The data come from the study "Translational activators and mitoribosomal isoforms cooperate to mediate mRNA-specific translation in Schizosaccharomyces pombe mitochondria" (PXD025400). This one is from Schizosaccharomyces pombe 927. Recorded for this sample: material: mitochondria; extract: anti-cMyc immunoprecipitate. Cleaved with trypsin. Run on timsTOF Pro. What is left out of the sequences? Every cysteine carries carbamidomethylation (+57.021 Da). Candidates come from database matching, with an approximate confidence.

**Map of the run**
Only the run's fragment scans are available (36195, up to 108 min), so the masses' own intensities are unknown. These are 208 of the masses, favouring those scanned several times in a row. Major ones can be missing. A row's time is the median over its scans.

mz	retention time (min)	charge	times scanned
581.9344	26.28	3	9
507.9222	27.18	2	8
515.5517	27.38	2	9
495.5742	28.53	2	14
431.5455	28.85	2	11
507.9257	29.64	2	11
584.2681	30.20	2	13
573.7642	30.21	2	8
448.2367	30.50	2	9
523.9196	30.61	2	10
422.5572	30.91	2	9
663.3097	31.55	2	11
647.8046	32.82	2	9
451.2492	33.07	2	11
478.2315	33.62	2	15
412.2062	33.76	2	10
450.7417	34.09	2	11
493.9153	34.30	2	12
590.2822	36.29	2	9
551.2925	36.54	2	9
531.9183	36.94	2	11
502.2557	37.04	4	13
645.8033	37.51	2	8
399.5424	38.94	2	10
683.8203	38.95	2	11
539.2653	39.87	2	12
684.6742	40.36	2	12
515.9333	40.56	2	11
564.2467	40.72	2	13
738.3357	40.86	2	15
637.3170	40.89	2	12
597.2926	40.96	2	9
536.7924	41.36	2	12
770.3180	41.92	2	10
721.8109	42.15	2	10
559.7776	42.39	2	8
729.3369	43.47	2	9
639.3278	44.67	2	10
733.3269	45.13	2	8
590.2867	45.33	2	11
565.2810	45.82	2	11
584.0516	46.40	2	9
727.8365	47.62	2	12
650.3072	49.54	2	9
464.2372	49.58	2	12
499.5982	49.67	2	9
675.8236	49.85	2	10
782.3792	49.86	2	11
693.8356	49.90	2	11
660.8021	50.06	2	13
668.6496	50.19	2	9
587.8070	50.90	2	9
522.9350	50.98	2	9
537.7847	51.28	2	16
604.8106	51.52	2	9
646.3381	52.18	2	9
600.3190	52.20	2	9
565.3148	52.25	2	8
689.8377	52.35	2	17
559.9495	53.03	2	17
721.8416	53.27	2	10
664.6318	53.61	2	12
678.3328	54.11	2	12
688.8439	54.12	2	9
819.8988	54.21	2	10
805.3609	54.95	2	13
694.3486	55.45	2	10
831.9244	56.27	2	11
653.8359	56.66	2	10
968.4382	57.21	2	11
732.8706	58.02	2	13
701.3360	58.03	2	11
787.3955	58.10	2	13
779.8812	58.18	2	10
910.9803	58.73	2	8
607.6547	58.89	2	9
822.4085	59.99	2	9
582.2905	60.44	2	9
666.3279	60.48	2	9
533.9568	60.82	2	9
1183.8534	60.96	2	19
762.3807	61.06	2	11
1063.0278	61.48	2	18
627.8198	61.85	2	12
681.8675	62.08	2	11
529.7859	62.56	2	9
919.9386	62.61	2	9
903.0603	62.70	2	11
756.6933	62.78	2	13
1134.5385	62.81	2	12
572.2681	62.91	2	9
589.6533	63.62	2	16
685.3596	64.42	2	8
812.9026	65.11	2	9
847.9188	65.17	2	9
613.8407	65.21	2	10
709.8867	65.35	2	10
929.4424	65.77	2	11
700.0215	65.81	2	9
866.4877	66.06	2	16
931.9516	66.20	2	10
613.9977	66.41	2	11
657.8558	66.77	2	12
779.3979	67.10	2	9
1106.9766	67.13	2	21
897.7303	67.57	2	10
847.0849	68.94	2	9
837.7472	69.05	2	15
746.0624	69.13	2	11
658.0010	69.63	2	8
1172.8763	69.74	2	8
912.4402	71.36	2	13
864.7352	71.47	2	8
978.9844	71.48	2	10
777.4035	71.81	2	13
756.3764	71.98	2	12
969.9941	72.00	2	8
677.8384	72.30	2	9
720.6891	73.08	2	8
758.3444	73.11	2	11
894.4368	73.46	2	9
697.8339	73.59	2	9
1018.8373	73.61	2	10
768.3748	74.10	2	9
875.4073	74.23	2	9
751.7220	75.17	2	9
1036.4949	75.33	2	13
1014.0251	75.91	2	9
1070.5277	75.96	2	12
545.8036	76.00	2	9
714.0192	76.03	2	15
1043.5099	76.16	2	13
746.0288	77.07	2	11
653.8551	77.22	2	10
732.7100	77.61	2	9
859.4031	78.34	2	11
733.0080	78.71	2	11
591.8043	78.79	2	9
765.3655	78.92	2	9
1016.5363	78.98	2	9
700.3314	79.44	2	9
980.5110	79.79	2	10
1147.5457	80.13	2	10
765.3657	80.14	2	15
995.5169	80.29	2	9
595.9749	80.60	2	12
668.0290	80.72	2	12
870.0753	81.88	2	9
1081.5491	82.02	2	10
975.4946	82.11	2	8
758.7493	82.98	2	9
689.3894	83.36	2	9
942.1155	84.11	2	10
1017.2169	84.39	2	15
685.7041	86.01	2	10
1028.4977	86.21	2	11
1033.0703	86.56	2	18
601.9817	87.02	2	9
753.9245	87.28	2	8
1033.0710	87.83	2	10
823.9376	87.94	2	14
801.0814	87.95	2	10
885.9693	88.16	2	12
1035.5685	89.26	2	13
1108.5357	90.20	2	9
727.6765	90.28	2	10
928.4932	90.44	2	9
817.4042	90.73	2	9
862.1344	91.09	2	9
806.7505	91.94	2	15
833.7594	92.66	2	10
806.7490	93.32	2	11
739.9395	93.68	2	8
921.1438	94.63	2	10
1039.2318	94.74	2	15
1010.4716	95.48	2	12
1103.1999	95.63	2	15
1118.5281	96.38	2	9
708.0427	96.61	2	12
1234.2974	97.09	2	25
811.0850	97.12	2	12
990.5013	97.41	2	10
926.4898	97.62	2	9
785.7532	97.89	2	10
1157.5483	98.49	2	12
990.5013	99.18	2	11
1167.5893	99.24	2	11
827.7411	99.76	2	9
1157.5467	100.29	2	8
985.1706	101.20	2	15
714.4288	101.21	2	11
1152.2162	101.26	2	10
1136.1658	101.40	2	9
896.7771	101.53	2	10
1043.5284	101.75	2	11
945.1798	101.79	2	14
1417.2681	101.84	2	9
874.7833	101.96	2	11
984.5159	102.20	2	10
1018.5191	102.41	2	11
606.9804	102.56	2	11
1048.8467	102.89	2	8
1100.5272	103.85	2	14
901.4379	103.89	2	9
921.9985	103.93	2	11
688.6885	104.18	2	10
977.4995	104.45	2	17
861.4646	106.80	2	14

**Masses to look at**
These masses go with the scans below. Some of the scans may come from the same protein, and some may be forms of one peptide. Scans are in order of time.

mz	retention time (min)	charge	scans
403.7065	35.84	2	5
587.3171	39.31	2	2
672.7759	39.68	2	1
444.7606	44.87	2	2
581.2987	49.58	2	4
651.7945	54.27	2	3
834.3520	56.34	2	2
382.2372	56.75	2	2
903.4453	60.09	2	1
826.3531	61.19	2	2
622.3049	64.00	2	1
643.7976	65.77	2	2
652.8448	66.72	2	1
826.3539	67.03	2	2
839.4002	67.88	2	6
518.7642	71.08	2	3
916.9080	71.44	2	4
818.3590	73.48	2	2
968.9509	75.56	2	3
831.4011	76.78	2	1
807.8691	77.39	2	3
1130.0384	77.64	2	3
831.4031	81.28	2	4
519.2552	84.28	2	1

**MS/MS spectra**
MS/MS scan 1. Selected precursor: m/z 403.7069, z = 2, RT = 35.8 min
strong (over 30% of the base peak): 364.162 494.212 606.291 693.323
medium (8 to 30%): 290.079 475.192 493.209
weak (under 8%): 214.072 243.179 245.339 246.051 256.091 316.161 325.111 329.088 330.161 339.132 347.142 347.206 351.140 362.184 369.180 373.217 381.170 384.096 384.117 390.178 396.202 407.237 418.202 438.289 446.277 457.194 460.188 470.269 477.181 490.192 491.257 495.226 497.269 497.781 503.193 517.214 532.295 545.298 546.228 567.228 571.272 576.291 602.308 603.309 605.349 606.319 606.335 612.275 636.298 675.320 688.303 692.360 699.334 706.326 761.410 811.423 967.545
What each peak is: y3 (364.162), y4 (493.209), y5 (606.291), y6 (693.323), y3-NH3 (347.142), y4-H2O (475.192), y6-H2O (675.320), internal-EC (290.079), internal-IECG (460.188)
Ranking:
  ISIECGK	0.98
Protein: Squalene synthase (erg9, P36596)

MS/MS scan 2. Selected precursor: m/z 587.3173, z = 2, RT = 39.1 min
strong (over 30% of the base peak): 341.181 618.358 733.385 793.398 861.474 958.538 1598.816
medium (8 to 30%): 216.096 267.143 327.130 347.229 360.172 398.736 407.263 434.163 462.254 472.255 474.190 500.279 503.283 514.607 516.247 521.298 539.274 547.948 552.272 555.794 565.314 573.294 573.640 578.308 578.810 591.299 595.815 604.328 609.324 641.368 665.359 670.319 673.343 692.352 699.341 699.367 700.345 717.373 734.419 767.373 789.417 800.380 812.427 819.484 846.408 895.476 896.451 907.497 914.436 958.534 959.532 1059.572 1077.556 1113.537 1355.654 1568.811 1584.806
What each peak is: y3 (407.263), y4 (521.298), y5 (618.358), y6 (733.385), y7 (861.474), y8 (958.534), y9 (1059.572), b2 (216.096), b7 (767.373), b8 (914.436), precursor-H2O^2+ (578.308), precursor-NH3^2+ (578.810), internal-DPN (327.130), internal-PKD (341.181), internal-PNFL (472.255), internal-PKDPN (552.272), internal-PKDPNF (699.341)
Ranking:
  NTPKDPNFLK	0.99
Protein: Squalene synthase (erg9, P36596)

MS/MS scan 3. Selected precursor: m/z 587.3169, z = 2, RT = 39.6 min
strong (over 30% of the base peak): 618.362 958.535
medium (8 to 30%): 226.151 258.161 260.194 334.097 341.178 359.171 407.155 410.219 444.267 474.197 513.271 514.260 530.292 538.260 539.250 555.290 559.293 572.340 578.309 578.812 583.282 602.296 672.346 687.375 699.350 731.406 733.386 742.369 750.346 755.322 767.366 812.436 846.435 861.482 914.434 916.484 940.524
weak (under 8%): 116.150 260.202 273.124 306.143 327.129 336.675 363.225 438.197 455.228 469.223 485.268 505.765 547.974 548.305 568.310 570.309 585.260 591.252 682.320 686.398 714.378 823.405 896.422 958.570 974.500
The same precursor as scan 2. Recurring here: scan 2's b7, b8, y5, y6, y7 and y8.
What each peak is: y2 (260.194), y5 (618.362), y6 (733.386), y7 (861.482), y8 (958.535), y9^2+ (530.292), b7 (767.366), b8 (914.434), b9^2+ (514.260), y8-H2O (940.524), b5-H2O (538.260), b5-NH3 (539.250), b7-NH3 (750.346), b8-H2O (896.422), precursor-H2O^2+ (578.309), internal-DPN (327.129), internal-PKD (341.178), internal-PNF (359.171), internal-DPNF (474.197)
Ranking:
  NTPKDPNFLK	0.99
Protein: Squalene synthase (erg9, P36596)

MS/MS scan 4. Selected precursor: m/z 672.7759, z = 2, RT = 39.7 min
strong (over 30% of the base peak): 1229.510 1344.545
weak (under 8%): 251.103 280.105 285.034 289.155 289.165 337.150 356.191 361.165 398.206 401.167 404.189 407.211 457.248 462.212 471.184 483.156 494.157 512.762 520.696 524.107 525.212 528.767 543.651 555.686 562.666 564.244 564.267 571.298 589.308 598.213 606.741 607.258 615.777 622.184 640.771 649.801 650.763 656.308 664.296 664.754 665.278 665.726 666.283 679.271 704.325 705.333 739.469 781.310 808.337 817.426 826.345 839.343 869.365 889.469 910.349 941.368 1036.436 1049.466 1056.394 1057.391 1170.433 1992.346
What each peak is: y2 (289.165), y3 (404.189), y5 (666.283), y6 (781.310), y7 (910.349), y9 (1229.510), b4 (564.244), b5 (679.271), b6 (826.345), b7 (941.368), b7^2+ (471.184), b8 (1056.394), b9 (1170.433), y8-NH3^2+ (525.212), y9-NH3^2+ (606.741), b6-H2O (808.337), a2 (251.103), a3 (407.211), precursor (1344.545), b8 M+1 (1057.391)
Ranking:
  DYREDFDDNR	0.99
Protein: Squalene synthase (erg9, P36596)

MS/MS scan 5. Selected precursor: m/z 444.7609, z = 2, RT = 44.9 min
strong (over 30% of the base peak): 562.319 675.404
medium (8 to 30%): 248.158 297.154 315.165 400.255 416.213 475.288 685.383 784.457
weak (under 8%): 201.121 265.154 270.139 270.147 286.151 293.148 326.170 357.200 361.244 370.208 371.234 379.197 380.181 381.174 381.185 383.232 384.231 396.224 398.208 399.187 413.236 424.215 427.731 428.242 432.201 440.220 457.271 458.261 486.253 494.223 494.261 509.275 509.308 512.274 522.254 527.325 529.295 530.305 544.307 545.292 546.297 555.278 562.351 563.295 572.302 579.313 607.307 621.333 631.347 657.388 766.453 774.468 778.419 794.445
What each peak is: y2 (248.158), y3 (361.244), y4 (475.288), y5 (562.319), y6 (675.404), y7 (774.468), y4-H2O (457.271), y4-NH3 (458.261), y5-H2O (544.307), y5-NH3 (545.292), y6-H2O (657.388), b4-H2O (396.224), internal-IS (201.121), internal-ISN-H2O (297.154), internal-ISN (315.165), internal-SNIT (416.213)
Ranking:
  NVISNITK	0.99
Protein: Squalene synthase (erg9, P36596)

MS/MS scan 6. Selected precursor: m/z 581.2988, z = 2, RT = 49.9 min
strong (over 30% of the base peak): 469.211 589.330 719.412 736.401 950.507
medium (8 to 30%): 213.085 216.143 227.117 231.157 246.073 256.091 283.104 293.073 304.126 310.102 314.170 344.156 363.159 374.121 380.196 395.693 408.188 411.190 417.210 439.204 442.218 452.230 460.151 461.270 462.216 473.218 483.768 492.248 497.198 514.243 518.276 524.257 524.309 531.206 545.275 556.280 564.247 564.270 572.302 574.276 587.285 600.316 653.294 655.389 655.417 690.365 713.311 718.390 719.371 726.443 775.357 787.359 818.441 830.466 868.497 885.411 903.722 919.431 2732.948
What each peak is: y4 (461.270), y5 (589.330), y6 (736.401), y8 (950.507), y6-H2O (718.390), y6-NH3 (719.371), y7-NH3 (818.441), b3-NH3 (310.102), b4-H2O (408.188), precursor-H2O^2+ (572.302), internal-QTN (344.156), internal-PDVFQ (587.285)
Ranking:
  NPDVFQTNVK	0.90
Protein: Squalene synthase (erg9, P36596)

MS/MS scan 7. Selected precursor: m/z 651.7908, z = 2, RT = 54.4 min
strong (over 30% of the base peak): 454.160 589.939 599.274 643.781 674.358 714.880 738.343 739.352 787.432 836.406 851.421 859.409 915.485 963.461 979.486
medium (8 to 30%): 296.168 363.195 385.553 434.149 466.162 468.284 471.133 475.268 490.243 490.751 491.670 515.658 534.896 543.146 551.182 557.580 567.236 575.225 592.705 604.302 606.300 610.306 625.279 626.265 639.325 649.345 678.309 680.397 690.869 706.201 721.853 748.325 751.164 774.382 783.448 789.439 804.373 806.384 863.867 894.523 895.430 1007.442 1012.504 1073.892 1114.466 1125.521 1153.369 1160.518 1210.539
What each peak is: y3 (363.195), y6 (738.343), y7 (851.421), y8 (979.486), y8^2+ (490.243), y8-CH4SO (915.485), y9-NH3 (1125.521), b3-H2O (434.149)
Ranking:
  CYQLLDM(ox)TSR	0.90
Protein: Squalene synthase (erg9, P36596)

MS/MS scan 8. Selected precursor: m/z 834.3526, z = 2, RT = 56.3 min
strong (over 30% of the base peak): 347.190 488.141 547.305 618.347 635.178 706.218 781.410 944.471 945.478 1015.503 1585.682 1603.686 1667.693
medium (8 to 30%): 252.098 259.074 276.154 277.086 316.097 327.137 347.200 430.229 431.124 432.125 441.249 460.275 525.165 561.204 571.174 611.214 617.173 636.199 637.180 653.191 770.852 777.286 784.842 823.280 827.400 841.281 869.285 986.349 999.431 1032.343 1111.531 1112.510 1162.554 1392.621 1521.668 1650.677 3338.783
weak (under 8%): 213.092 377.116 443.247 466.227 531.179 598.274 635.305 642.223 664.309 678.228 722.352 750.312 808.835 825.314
What each peak is: y2 (276.154), y3 (347.190), y4 (460.275), y5 (547.305), y6 (618.347), y7 (781.410), y8 (944.471), y9 (1015.503), y10 (1162.554), b2 (277.086), b6 (653.191), y4-NH3 (443.247), b2-H2O (259.074), b3-H2O (316.097), b4-H2O (431.124), b5-H2O (488.141), b6-H2O (635.178), b7-H2O (706.218), b8-H2O (869.285), b9-CH4SO (986.349), b9-H2O (1032.343), precursor (1667.693)
Ranking:
  EM(ox)GDGM(ox)AYYASLAEK	0.99
Protein: Squalene synthase (erg9, P36596)

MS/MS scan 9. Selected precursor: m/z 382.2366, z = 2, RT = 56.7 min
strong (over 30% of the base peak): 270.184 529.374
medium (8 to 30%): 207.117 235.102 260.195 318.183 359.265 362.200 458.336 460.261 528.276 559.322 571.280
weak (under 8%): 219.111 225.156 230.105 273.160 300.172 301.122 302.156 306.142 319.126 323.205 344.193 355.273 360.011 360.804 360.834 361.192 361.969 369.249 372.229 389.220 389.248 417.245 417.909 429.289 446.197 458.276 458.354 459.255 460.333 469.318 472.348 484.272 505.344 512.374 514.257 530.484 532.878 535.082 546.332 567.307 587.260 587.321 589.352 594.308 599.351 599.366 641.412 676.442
What each peak is: y2 (260.195), y3 (359.265), y4 (458.336), y5 (529.374), y6 (676.442), b3 (306.142), b6-H2O (599.351), a2 (207.117), internal-FA (219.111), internal-FAV (318.183)
Ranking:
  SFAVVIK	0.99
Protein: Squalene synthase (erg9, P36596)

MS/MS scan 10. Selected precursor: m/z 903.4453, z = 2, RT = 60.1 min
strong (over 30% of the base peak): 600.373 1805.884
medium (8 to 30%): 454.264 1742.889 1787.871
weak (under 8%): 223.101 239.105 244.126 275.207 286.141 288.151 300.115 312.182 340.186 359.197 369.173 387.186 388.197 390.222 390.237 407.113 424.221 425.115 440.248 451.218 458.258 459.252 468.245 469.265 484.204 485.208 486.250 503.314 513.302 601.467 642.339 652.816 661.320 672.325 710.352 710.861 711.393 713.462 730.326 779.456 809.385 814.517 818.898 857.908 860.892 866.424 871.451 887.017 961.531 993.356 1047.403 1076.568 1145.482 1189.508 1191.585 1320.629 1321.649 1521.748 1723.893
What each peak is: y2 (275.207), y3 (390.237), y4 (503.314), y5 (600.373), y6 (713.462), y7 (814.517), y8 (961.531), y9 (1076.568), y10 (1191.585), y11 (1320.629), y12^2+ (710.352), b3 (286.141), b4 (387.186), b5 (486.250), b7 (730.326), y14-H2O^2+ (809.385), y15-NH3^2+ (866.424), b4-H2O (369.173), b5-H2O (468.245), a5 (458.258), precursor (1805.884), internal-PLDK (454.264)
Ranking:
  GLDTVEDDM(ox)TLPLDKK	0.99
Protein: Squalene synthase (erg9, P36596)

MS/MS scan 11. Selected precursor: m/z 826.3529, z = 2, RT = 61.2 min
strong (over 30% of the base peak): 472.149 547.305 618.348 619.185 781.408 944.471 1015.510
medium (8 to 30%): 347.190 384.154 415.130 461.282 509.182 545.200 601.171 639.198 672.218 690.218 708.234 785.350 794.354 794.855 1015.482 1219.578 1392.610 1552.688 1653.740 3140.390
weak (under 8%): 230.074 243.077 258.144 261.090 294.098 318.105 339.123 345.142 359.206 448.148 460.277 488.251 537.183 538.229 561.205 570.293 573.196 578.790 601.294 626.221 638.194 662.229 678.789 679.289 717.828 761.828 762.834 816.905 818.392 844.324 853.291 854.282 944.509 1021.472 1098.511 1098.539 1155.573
Relative to scan 8, the neutral mass is about 16.00 Da lighter. Recurring here: that scan's y3, y4, y5, y6, y7, y8 and y9. Moved by the same mass: scan 8's b2 to 261.090.
What each peak is: y3 (347.190), y4 (460.277), y5 (547.305), y6 (618.348), y7 (781.408), y8 (944.471), y9 (1015.510), y11 (1219.578), y14^2+ (761.828), b2 (261.090), b7 (708.234), y2-H2O (258.144), y10-CH4SO (1098.539), y11-CH4SO (1155.573), b2-H2O (243.077), b4-H2O (415.130), b5-H2O (472.149), b6-CH4SO (573.196), b6-H2O (619.185), b7-H2O (690.218), b8-H2O (853.291), precursor-CH4SO^2+ (794.354), precursor-CH4SO^2+ M+1 (794.855)
Ranking:
  EMGDGM(ox)AYYASLAEK	0.99
Protein: Squalene synthase (erg9, P36596)

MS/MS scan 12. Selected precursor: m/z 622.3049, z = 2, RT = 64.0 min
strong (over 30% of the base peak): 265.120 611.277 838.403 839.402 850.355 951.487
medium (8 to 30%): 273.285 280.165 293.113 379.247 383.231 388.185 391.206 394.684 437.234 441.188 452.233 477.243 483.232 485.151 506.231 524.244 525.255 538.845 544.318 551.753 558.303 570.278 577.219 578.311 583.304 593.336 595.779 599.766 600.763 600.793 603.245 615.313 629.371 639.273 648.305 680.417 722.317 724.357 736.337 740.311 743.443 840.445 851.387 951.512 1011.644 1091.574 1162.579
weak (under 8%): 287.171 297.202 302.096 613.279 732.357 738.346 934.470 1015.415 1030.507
What each peak is: y4 (524.244), y5 (611.277), y6 (724.357), y7 (838.403), y8 (951.487), b2 (293.113), y4-H2O (506.231), b3-H2O (388.185), b5-H2O (615.313), a2 (265.120)
Ranking:
  EYLNLSEGYR	0.99
Protein: Squalene synthase (erg9, P36596)

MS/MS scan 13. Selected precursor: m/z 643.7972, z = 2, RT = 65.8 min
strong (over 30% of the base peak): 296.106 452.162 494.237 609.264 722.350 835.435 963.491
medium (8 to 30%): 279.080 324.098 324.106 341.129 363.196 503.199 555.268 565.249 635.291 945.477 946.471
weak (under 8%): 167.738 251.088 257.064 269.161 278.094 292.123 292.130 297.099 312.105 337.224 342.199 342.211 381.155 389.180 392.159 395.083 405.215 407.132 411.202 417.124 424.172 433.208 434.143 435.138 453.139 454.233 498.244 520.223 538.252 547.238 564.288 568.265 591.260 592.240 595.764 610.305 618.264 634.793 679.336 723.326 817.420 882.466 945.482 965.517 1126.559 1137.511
Relative to scan 7, the neutral mass is about 15.99 Da lighter. Shared peaks include that scan's y3. Moved by the same mass: scan 7's y6 to 722.350, y7 to 835.435, y8 to 963.491.
What each peak is: y3 (363.196), y4 (494.237), y5 (609.264), y6 (722.350), y7 (835.435), y8 (963.491), y9 (1126.559), b2 (324.098), b3 (452.162), b4 (565.249), y5-H2O (591.260), y5-NH3 (592.240), y7-H2O (817.420), y8-H2O (945.482), y8-NH3 (946.471), y9-NH3^2+ (555.268), b3-H2O (434.143), b3-NH3 (435.138), b4-H2O (547.238), a2 (296.106), a3 (424.172), precursor-H2O^2+ (634.793), precursor-NH3^2+ (635.291), internal-YQ (292.130), internal-LLD (342.199), internal-YQL (405.215)
Ranking:
  CYQLLDMTSR	0.99
Protein: Squalene synthase (erg9, P36596)

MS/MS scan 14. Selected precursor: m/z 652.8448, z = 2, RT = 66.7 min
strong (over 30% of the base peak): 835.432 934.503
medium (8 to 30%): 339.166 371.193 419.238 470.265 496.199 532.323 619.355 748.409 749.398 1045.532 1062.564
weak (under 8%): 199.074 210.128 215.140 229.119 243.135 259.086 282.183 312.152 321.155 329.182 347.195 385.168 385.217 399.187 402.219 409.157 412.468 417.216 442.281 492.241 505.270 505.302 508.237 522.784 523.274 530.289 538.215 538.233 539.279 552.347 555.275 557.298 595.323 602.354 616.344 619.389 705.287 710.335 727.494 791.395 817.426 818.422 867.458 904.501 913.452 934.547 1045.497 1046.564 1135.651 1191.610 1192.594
What each peak is: y3 (419.238), y4 (532.323), y5 (619.355), y6 (748.409), y7 (835.432), y8 (934.503), y9 (1062.564), y10 (1191.610), b2 (243.135), b3 (371.193), b4 (470.265), b5 (557.298), y3-NH3 (402.219), y7-H2O (817.426), y9-NH3 (1045.532), y9-H2O^2+ (522.784), y9-NH3^2+ (523.274), b5-H2O (539.279), a2 (215.140), y7-H2O M+1 (818.422)
Ranking:
  IEQVSESLFPR	0.99
Protein: Squalene synthase (erg9, P36596)

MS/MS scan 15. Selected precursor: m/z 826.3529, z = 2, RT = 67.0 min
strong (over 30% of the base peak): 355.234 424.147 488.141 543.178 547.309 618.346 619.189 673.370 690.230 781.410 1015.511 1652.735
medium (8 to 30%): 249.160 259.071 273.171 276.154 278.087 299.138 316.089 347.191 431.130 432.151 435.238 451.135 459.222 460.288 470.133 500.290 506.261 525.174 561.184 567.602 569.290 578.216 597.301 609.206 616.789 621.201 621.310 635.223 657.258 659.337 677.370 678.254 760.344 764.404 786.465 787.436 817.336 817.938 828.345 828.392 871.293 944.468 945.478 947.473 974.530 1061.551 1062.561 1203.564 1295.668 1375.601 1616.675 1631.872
The same precursor as scan 11, but 6 min later. A modification may sit on another residue here, which would move the fragments between the two sites. Shared peaks include that scan's y3, y5, y6, y7, y8 and y9.
What each peak is: y2 (276.154), y3 (347.191), y5 (547.309), y6 (618.346), y7 (781.410), y8 (944.468), y9 (1015.511), y11 (1203.564), y13 (1375.601), b8 (871.293), b2-H2O (259.071), b4-H2O (431.130), b5-H2O (488.141), b6-H2O (619.189), b7-H2O (690.230), precursor-H2O^2+ (817.336)
Ranking:
  EM(ox)GDGMAYYASLAEK	0.99
Protein: Squalene synthase (erg9, P36596)

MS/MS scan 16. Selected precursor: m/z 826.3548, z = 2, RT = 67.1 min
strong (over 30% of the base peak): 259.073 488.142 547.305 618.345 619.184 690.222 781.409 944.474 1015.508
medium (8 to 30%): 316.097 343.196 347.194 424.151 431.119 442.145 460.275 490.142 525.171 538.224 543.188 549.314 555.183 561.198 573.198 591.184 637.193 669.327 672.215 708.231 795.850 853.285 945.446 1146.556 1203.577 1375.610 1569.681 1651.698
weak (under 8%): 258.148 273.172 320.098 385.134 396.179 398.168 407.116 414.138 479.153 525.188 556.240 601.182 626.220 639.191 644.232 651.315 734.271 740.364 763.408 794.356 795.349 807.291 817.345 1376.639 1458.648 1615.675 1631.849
The same precursor as scan 11, but 6 min later. A modification may sit on another residue here, which would move the fragments between the two sites. The peaks in common include that scan's b7, y3, y4, y5, y6, y7, y8 and y9.
What each peak is: y3 (347.194), y4 (460.275), y5 (547.305), y6 (618.345), y7 (781.409), y8 (944.474), y9 (1015.508), y10 (1146.556), y11 (1203.577), y13 (1375.610), b6 (637.193), b7 (708.231), y2-H2O (258.148), y7-H2O (763.408), y14-CH4SO (1458.648), b2-H2O (259.073), b3-H2O (316.097), b4-CH4SO (385.134), b4-H2O (431.119), b5-H2O (488.142), b6-CH4SO (573.198), b6-H2O (619.184), b7-CH4SO (644.232), b7-H2O (690.222), b8-CH4SO (807.291), b8-H2O (853.285), precursor-CH4SO^2+ (794.356), precursor-H2O^2+ (817.345), precursor (1651.698), internal-ASLA (343.196), internal-AYY (398.168)
Ranking:
  EM(ox)GDGMAYYASLAEK	0.99
Protein: Squalene synthase (erg9, P36596)

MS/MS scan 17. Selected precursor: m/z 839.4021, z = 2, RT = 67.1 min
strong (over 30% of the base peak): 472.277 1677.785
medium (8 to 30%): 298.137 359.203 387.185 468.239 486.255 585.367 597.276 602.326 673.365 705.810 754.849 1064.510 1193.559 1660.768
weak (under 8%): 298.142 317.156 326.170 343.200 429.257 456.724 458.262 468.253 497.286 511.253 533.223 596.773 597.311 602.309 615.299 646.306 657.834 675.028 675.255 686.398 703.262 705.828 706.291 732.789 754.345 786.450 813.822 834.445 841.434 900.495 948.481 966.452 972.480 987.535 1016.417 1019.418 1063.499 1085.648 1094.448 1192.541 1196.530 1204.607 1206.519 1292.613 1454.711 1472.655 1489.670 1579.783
Compared with scan 10, the neutral mass is about 128.09 Da lighter. Recurring here: that scan's b4 and b5. Moved by the same mass, divided by the ion's charge: scan 10's y5 to 472.277 (y4 here), y10 to 1063.499 (y9 here), y11 to 1192.541 (y10 here), y12^2+ to 646.306 (y11^2+ here).
What each peak is: y4 (472.277), y9 (1063.499), y10 (1192.541), y10^2+ (596.773), y11^2+ (646.306), y13^2+ (754.345), b4 (387.185), b5 (486.255), b6 (615.299), b11 (1206.519), y13-H2O (1489.670), a5 (458.262), precursor (1677.785), internal-PLD (326.170), y9 M+1 (1064.510)
Ranking:
  GLDTVEDDM(ox)TLPLDK	0.99
Protein: Squalene synthase (erg9, P36596)

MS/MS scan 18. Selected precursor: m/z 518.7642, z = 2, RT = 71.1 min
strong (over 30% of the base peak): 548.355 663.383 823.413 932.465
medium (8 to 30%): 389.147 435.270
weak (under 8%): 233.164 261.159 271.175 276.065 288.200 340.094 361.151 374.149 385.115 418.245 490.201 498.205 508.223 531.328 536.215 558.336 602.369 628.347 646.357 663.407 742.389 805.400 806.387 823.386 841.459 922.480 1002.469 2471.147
What each peak is: y2 (288.200), y3 (435.270), y4 (548.355), y5 (663.383), y6 (823.413), y7 (922.480), b3 (374.149), y2-NH3 (271.175), y3-NH3 (418.245), y4-NH3 (531.328), y5-NH3 (646.357), y6-H2O (805.400), y6-NH3 (806.387), internal-LF-CO (233.164), internal-LF (261.159), internal-CD (276.065), internal-CDL (389.147), internal-CDLF (536.215)
Ranking:
  NVCDLFLR	0.99
Protein: Squalene synthase (erg9, P36596)

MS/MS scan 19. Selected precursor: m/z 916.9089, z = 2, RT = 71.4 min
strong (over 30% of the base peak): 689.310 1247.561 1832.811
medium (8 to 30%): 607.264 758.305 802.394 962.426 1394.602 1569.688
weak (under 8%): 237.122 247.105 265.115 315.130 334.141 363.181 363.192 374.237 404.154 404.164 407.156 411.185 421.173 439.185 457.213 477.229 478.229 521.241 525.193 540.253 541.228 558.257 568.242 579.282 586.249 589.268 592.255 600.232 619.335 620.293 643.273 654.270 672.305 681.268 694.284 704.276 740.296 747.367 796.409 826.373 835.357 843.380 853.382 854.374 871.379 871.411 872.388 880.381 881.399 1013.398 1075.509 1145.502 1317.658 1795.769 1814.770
What each peak is: y3 (363.192), y4 (477.229), y5 (592.255), y6 (689.310), y7 (802.394), y8 (962.426), y9 (1075.509), y11 (1247.561), y12 (1394.602), y15^2+ (835.357), b2 (265.115), b4 (439.185), b5 (586.249), b6 (643.273), b7 (758.305), b8 (871.379), y15-H2O^2+ (826.373), b2-H2O (247.105), b3-H2O (334.141), b4-H2O (421.173), b5-H2O (568.242), b7-H2O (740.296), b8-H2O (853.382), b9-H2O (1013.398), a2 (237.122), a4 (411.185), a5 (558.257), precursor (1832.811), internal-SFGD (407.156)
Ranking:
  YTSSFGDLCLPDNSEK	0.99
Protein: Squalene synthase (erg9, P36596)

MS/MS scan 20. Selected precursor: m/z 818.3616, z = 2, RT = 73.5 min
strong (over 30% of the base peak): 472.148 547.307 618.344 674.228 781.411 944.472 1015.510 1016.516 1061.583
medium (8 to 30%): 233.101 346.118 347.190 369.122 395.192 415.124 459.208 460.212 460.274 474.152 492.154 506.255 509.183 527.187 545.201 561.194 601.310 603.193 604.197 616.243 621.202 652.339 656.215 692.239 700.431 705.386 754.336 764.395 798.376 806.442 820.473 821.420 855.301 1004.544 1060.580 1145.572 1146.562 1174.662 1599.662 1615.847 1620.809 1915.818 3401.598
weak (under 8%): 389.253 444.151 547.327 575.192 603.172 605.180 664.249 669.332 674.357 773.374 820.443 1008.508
Relative to scan 11, the neutral mass is about 15.98 Da lighter. The peaks in common include that scan's y3, y4, y5, y6, y7, y8 and y9. Moved by the same mass: that scan's b7 to 692.239.
What each peak is: y3 (347.190), y4 (460.274), y5 (547.307), y6 (618.344), y7 (781.411), y8 (944.472), y9 (1015.510), y10 (1146.562), b6 (621.202), b7 (692.239), b8 (855.301), b4-H2O (415.124), b5-H2O (472.148), b6-H2O (603.193), b7-H2O (674.228)
Ranking:
  EMGDGMAYYASLAEK	0.99
Protein: Squalene synthase (erg9, P36596)

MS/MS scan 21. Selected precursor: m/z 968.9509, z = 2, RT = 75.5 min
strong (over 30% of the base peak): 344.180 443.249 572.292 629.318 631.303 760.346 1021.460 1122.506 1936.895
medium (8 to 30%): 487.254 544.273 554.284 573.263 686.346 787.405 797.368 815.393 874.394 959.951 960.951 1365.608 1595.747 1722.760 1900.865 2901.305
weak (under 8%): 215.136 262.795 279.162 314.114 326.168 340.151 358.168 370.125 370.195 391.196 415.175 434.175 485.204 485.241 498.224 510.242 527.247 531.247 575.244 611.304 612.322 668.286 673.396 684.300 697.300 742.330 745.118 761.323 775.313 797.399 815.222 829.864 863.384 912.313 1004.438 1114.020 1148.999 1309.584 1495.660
What each peak is: y4 (487.254), y5 (544.273), y6 (631.303), y7 (760.346), y8 (874.394), y9 (1021.460), y10 (1122.506), y12 (1365.608), y14^2+ (797.368), y15 (1722.760), b2 (215.136), b3 (344.180), b4 (443.249), b5 (572.292), b6 (629.318), b7 (815.393), y5-NH3 (527.247), y7-H2O (742.330), y9-NH3 (1004.438), b3-H2O (326.168), b5-H2O (554.284), b6-H2O (611.304), precursor-H2O^2+ (959.951), precursor (1936.895)
Ranking:
  TIEVEGWTFNESGPNEK	0.99
Protein: Squalene synthase (erg9, P36596)

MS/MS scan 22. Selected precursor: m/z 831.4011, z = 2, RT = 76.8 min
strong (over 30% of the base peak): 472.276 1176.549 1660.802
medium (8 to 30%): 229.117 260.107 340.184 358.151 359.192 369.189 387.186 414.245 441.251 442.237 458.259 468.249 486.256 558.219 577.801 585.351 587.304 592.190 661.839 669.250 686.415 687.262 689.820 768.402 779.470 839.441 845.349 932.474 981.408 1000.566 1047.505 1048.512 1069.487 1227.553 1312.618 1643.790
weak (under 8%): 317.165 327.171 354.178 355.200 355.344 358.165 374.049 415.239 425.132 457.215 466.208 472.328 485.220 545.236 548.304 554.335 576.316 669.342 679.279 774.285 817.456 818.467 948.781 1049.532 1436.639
Against scan 17, this peptide measures about 16.00 Da lighter. The peaks in common include scan 17's b4, b5 and y4. Moved by the same mass: that scan's y9 to 1047.505, y10 to 1176.549.
What each peak is: y4 (472.276), y5 (585.351), y6 (686.415), y7 (817.456), y8 (932.474), y9 (1047.505), y10 (1176.549), b4 (387.186), b5 (486.256), b8 (845.349), b5-H2O (468.249), a4 (359.192), a5 (458.259), y9 M+1 (1048.512)
Ranking:
  GLDTVEDDMTLPLDK	0.99
Protein: Squalene synthase (erg9, P36596)

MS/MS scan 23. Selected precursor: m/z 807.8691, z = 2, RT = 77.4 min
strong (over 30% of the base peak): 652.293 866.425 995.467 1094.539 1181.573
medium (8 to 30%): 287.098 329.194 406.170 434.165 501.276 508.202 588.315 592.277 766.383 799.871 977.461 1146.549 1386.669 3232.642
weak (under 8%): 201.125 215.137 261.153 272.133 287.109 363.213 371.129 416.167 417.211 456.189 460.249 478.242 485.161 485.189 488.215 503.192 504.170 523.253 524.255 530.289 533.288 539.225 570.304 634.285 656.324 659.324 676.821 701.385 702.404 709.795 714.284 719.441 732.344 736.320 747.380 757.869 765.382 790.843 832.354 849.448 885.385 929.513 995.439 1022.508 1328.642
What each peak is: y2 (261.153), y4 (523.253), y5 (652.293), y6 (765.382), y7 (866.425), y8 (995.467), y9 (1094.539), y10 (1181.573), y11 (1328.642), b3 (287.098), b4 (434.165), y5-H2O (634.285), y6-H2O (747.380), y8-H2O (977.461), b5-H2O (503.192), b5-NH3 (504.170), b8-H2O (832.354), a4 (406.170), internal-TI (215.137)
Ranking:
  NDGFSVETIEDFNK	0.99
Protein: Squalene synthase (erg9, P36596)

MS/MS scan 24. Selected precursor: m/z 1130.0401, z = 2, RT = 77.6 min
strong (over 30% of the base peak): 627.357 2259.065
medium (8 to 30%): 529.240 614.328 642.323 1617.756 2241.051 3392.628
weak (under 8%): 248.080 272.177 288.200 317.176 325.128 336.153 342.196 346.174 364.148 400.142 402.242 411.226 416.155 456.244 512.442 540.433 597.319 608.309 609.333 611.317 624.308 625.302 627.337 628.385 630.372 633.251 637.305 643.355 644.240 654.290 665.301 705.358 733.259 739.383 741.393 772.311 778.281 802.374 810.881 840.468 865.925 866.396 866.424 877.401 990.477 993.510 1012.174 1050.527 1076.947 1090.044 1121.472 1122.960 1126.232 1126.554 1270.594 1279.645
What each peak is: y2 (288.200), y3 (402.242), y5 (627.357), y7 (840.468), y11 (1270.594), y14 (1617.756), y15^2+ (865.925), b4 (529.240), b5 (642.323), b6 (739.383), b5-H2O (624.308), b5-NH3 (625.302), a2 (272.177), a5 (614.328), precursor (2259.065), internal-WND (416.155), y15^2+ M+1 (866.424)
Ranking:
  LWNDLPSYGEDENVPQNIR	0.90
Protein: Squalene synthase (erg9, P36596)

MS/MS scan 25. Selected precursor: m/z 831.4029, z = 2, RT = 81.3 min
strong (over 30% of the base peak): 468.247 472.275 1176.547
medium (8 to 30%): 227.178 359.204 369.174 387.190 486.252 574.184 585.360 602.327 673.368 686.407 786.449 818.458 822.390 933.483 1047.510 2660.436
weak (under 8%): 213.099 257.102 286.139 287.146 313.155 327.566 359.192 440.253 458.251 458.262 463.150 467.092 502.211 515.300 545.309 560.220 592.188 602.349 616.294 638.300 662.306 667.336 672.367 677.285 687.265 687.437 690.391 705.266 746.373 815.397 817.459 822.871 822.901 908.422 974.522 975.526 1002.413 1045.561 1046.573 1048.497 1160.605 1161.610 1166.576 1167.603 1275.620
The same precursor as scan 22, but 4 min later. Shared peaks include scan 22's b4, b5, y4, y5, y6, y7, y9 and y10.
What each peak is: y4 (472.275), y5 (585.360), y6 (686.407), y7 (817.459), y9 (1047.510), y10 (1176.547), y11 (1275.620), y11^2+ (638.300), b3 (286.139), b4 (387.190), b5 (486.252), b4-H2O (369.174), b5-H2O (468.247), a4 (359.192), a5 (458.262), precursor-H2O^2+ (822.390), precursor-NH3^2+ (822.901), internal-DDMT (463.150)
Ranking:
  GLDTVEDDMTLPLDK	0.99
Protein: Squalene synthase (erg9, P36596)

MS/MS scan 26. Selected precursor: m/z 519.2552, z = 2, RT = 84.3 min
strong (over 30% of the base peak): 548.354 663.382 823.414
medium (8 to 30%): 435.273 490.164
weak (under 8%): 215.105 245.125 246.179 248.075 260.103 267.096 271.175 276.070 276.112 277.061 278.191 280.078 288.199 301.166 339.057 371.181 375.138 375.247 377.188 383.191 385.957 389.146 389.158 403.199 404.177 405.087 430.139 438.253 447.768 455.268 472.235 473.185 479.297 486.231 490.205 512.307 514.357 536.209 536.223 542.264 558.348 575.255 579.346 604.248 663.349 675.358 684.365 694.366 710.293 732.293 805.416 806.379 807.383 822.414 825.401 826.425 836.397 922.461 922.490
Compared with scan 18, this peptide measures about 0.98 Da heavier. Recurring here: that scan's y2, y3, y4, y5, y6 and y7. Moved by the same mass: that scan's b3 to 375.138.
What each peak is: y2 (288.199), y3 (435.273), y4 (548.354), y5 (663.382), y6 (823.414), y7 (922.490), b2 (215.105), b3 (375.138), b4 (490.164), y2-NH3 (271.175), y6-H2O (805.416), y6-NH3 (806.379), y6-H2O^2+ (403.199), b6-H2O (732.293)
Ranking:
  N(deam)VCDLFLR	0.99
Protein: Squalene synthase (erg9, P36596)

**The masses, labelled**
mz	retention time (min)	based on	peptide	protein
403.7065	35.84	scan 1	ISIECGK	erg9
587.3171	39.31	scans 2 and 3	NTPKDPNFLK	erg9
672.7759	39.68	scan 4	DYREDFDDNR	erg9
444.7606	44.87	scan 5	NVISNITK	erg9
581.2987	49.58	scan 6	NPDVFQTNVK	erg9
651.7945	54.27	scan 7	CYQLLDM(ox)TSR	erg9
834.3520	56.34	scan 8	EM(ox)GDGM(ox)AYYASLAEK	erg9
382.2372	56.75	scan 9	SFAVVIK	erg9
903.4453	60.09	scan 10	GLDTVEDDM(ox)TLPLDKK	erg9
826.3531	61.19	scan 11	EMGDGM(ox)AYYASLAEK	erg9
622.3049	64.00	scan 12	EYLNLSEGYR	erg9
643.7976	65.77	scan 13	CYQLLDMTSR	erg9
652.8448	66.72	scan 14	IEQVSESLFPR	erg9
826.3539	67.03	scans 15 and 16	EM(ox)GDGMAYYASLAEK	erg9
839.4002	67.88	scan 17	GLDTVEDDM(ox)TLPLDK	erg9
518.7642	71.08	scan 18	NVCDLFLR	erg9
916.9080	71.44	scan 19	YTSSFGDLCLPDNSEK	erg9
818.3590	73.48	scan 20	EMGDGMAYYASLAEK	erg9
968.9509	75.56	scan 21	TIEVEGWTFNESGPNEK	erg9
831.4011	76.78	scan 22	GLDTVEDDMTLPLDK	erg9
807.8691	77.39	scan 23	NDGFSVETIEDFNK	erg9
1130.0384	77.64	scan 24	LWNDLPSYGEDENVPQNIR	erg9
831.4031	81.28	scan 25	GLDTVEDDMTLPLDK	erg9
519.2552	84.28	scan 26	N(deam)VCDLFLR	erg9

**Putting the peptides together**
- Scans 1, 2, 3, 4, 5, 6, 7, 8, 9, 10, 11, 12, 13, 14, 15, 16, 17, 18, 19, 20, 21, 22, 23, 24, 25 and 26: 17 peptides of Squalene synthase (erg9, P36596). These scans cover residues 18-36, 38-54, 73-88, 98-114, 128-174, 223-232, 243-258, 310-319, 337-344 and 353-380 of its 460 residues.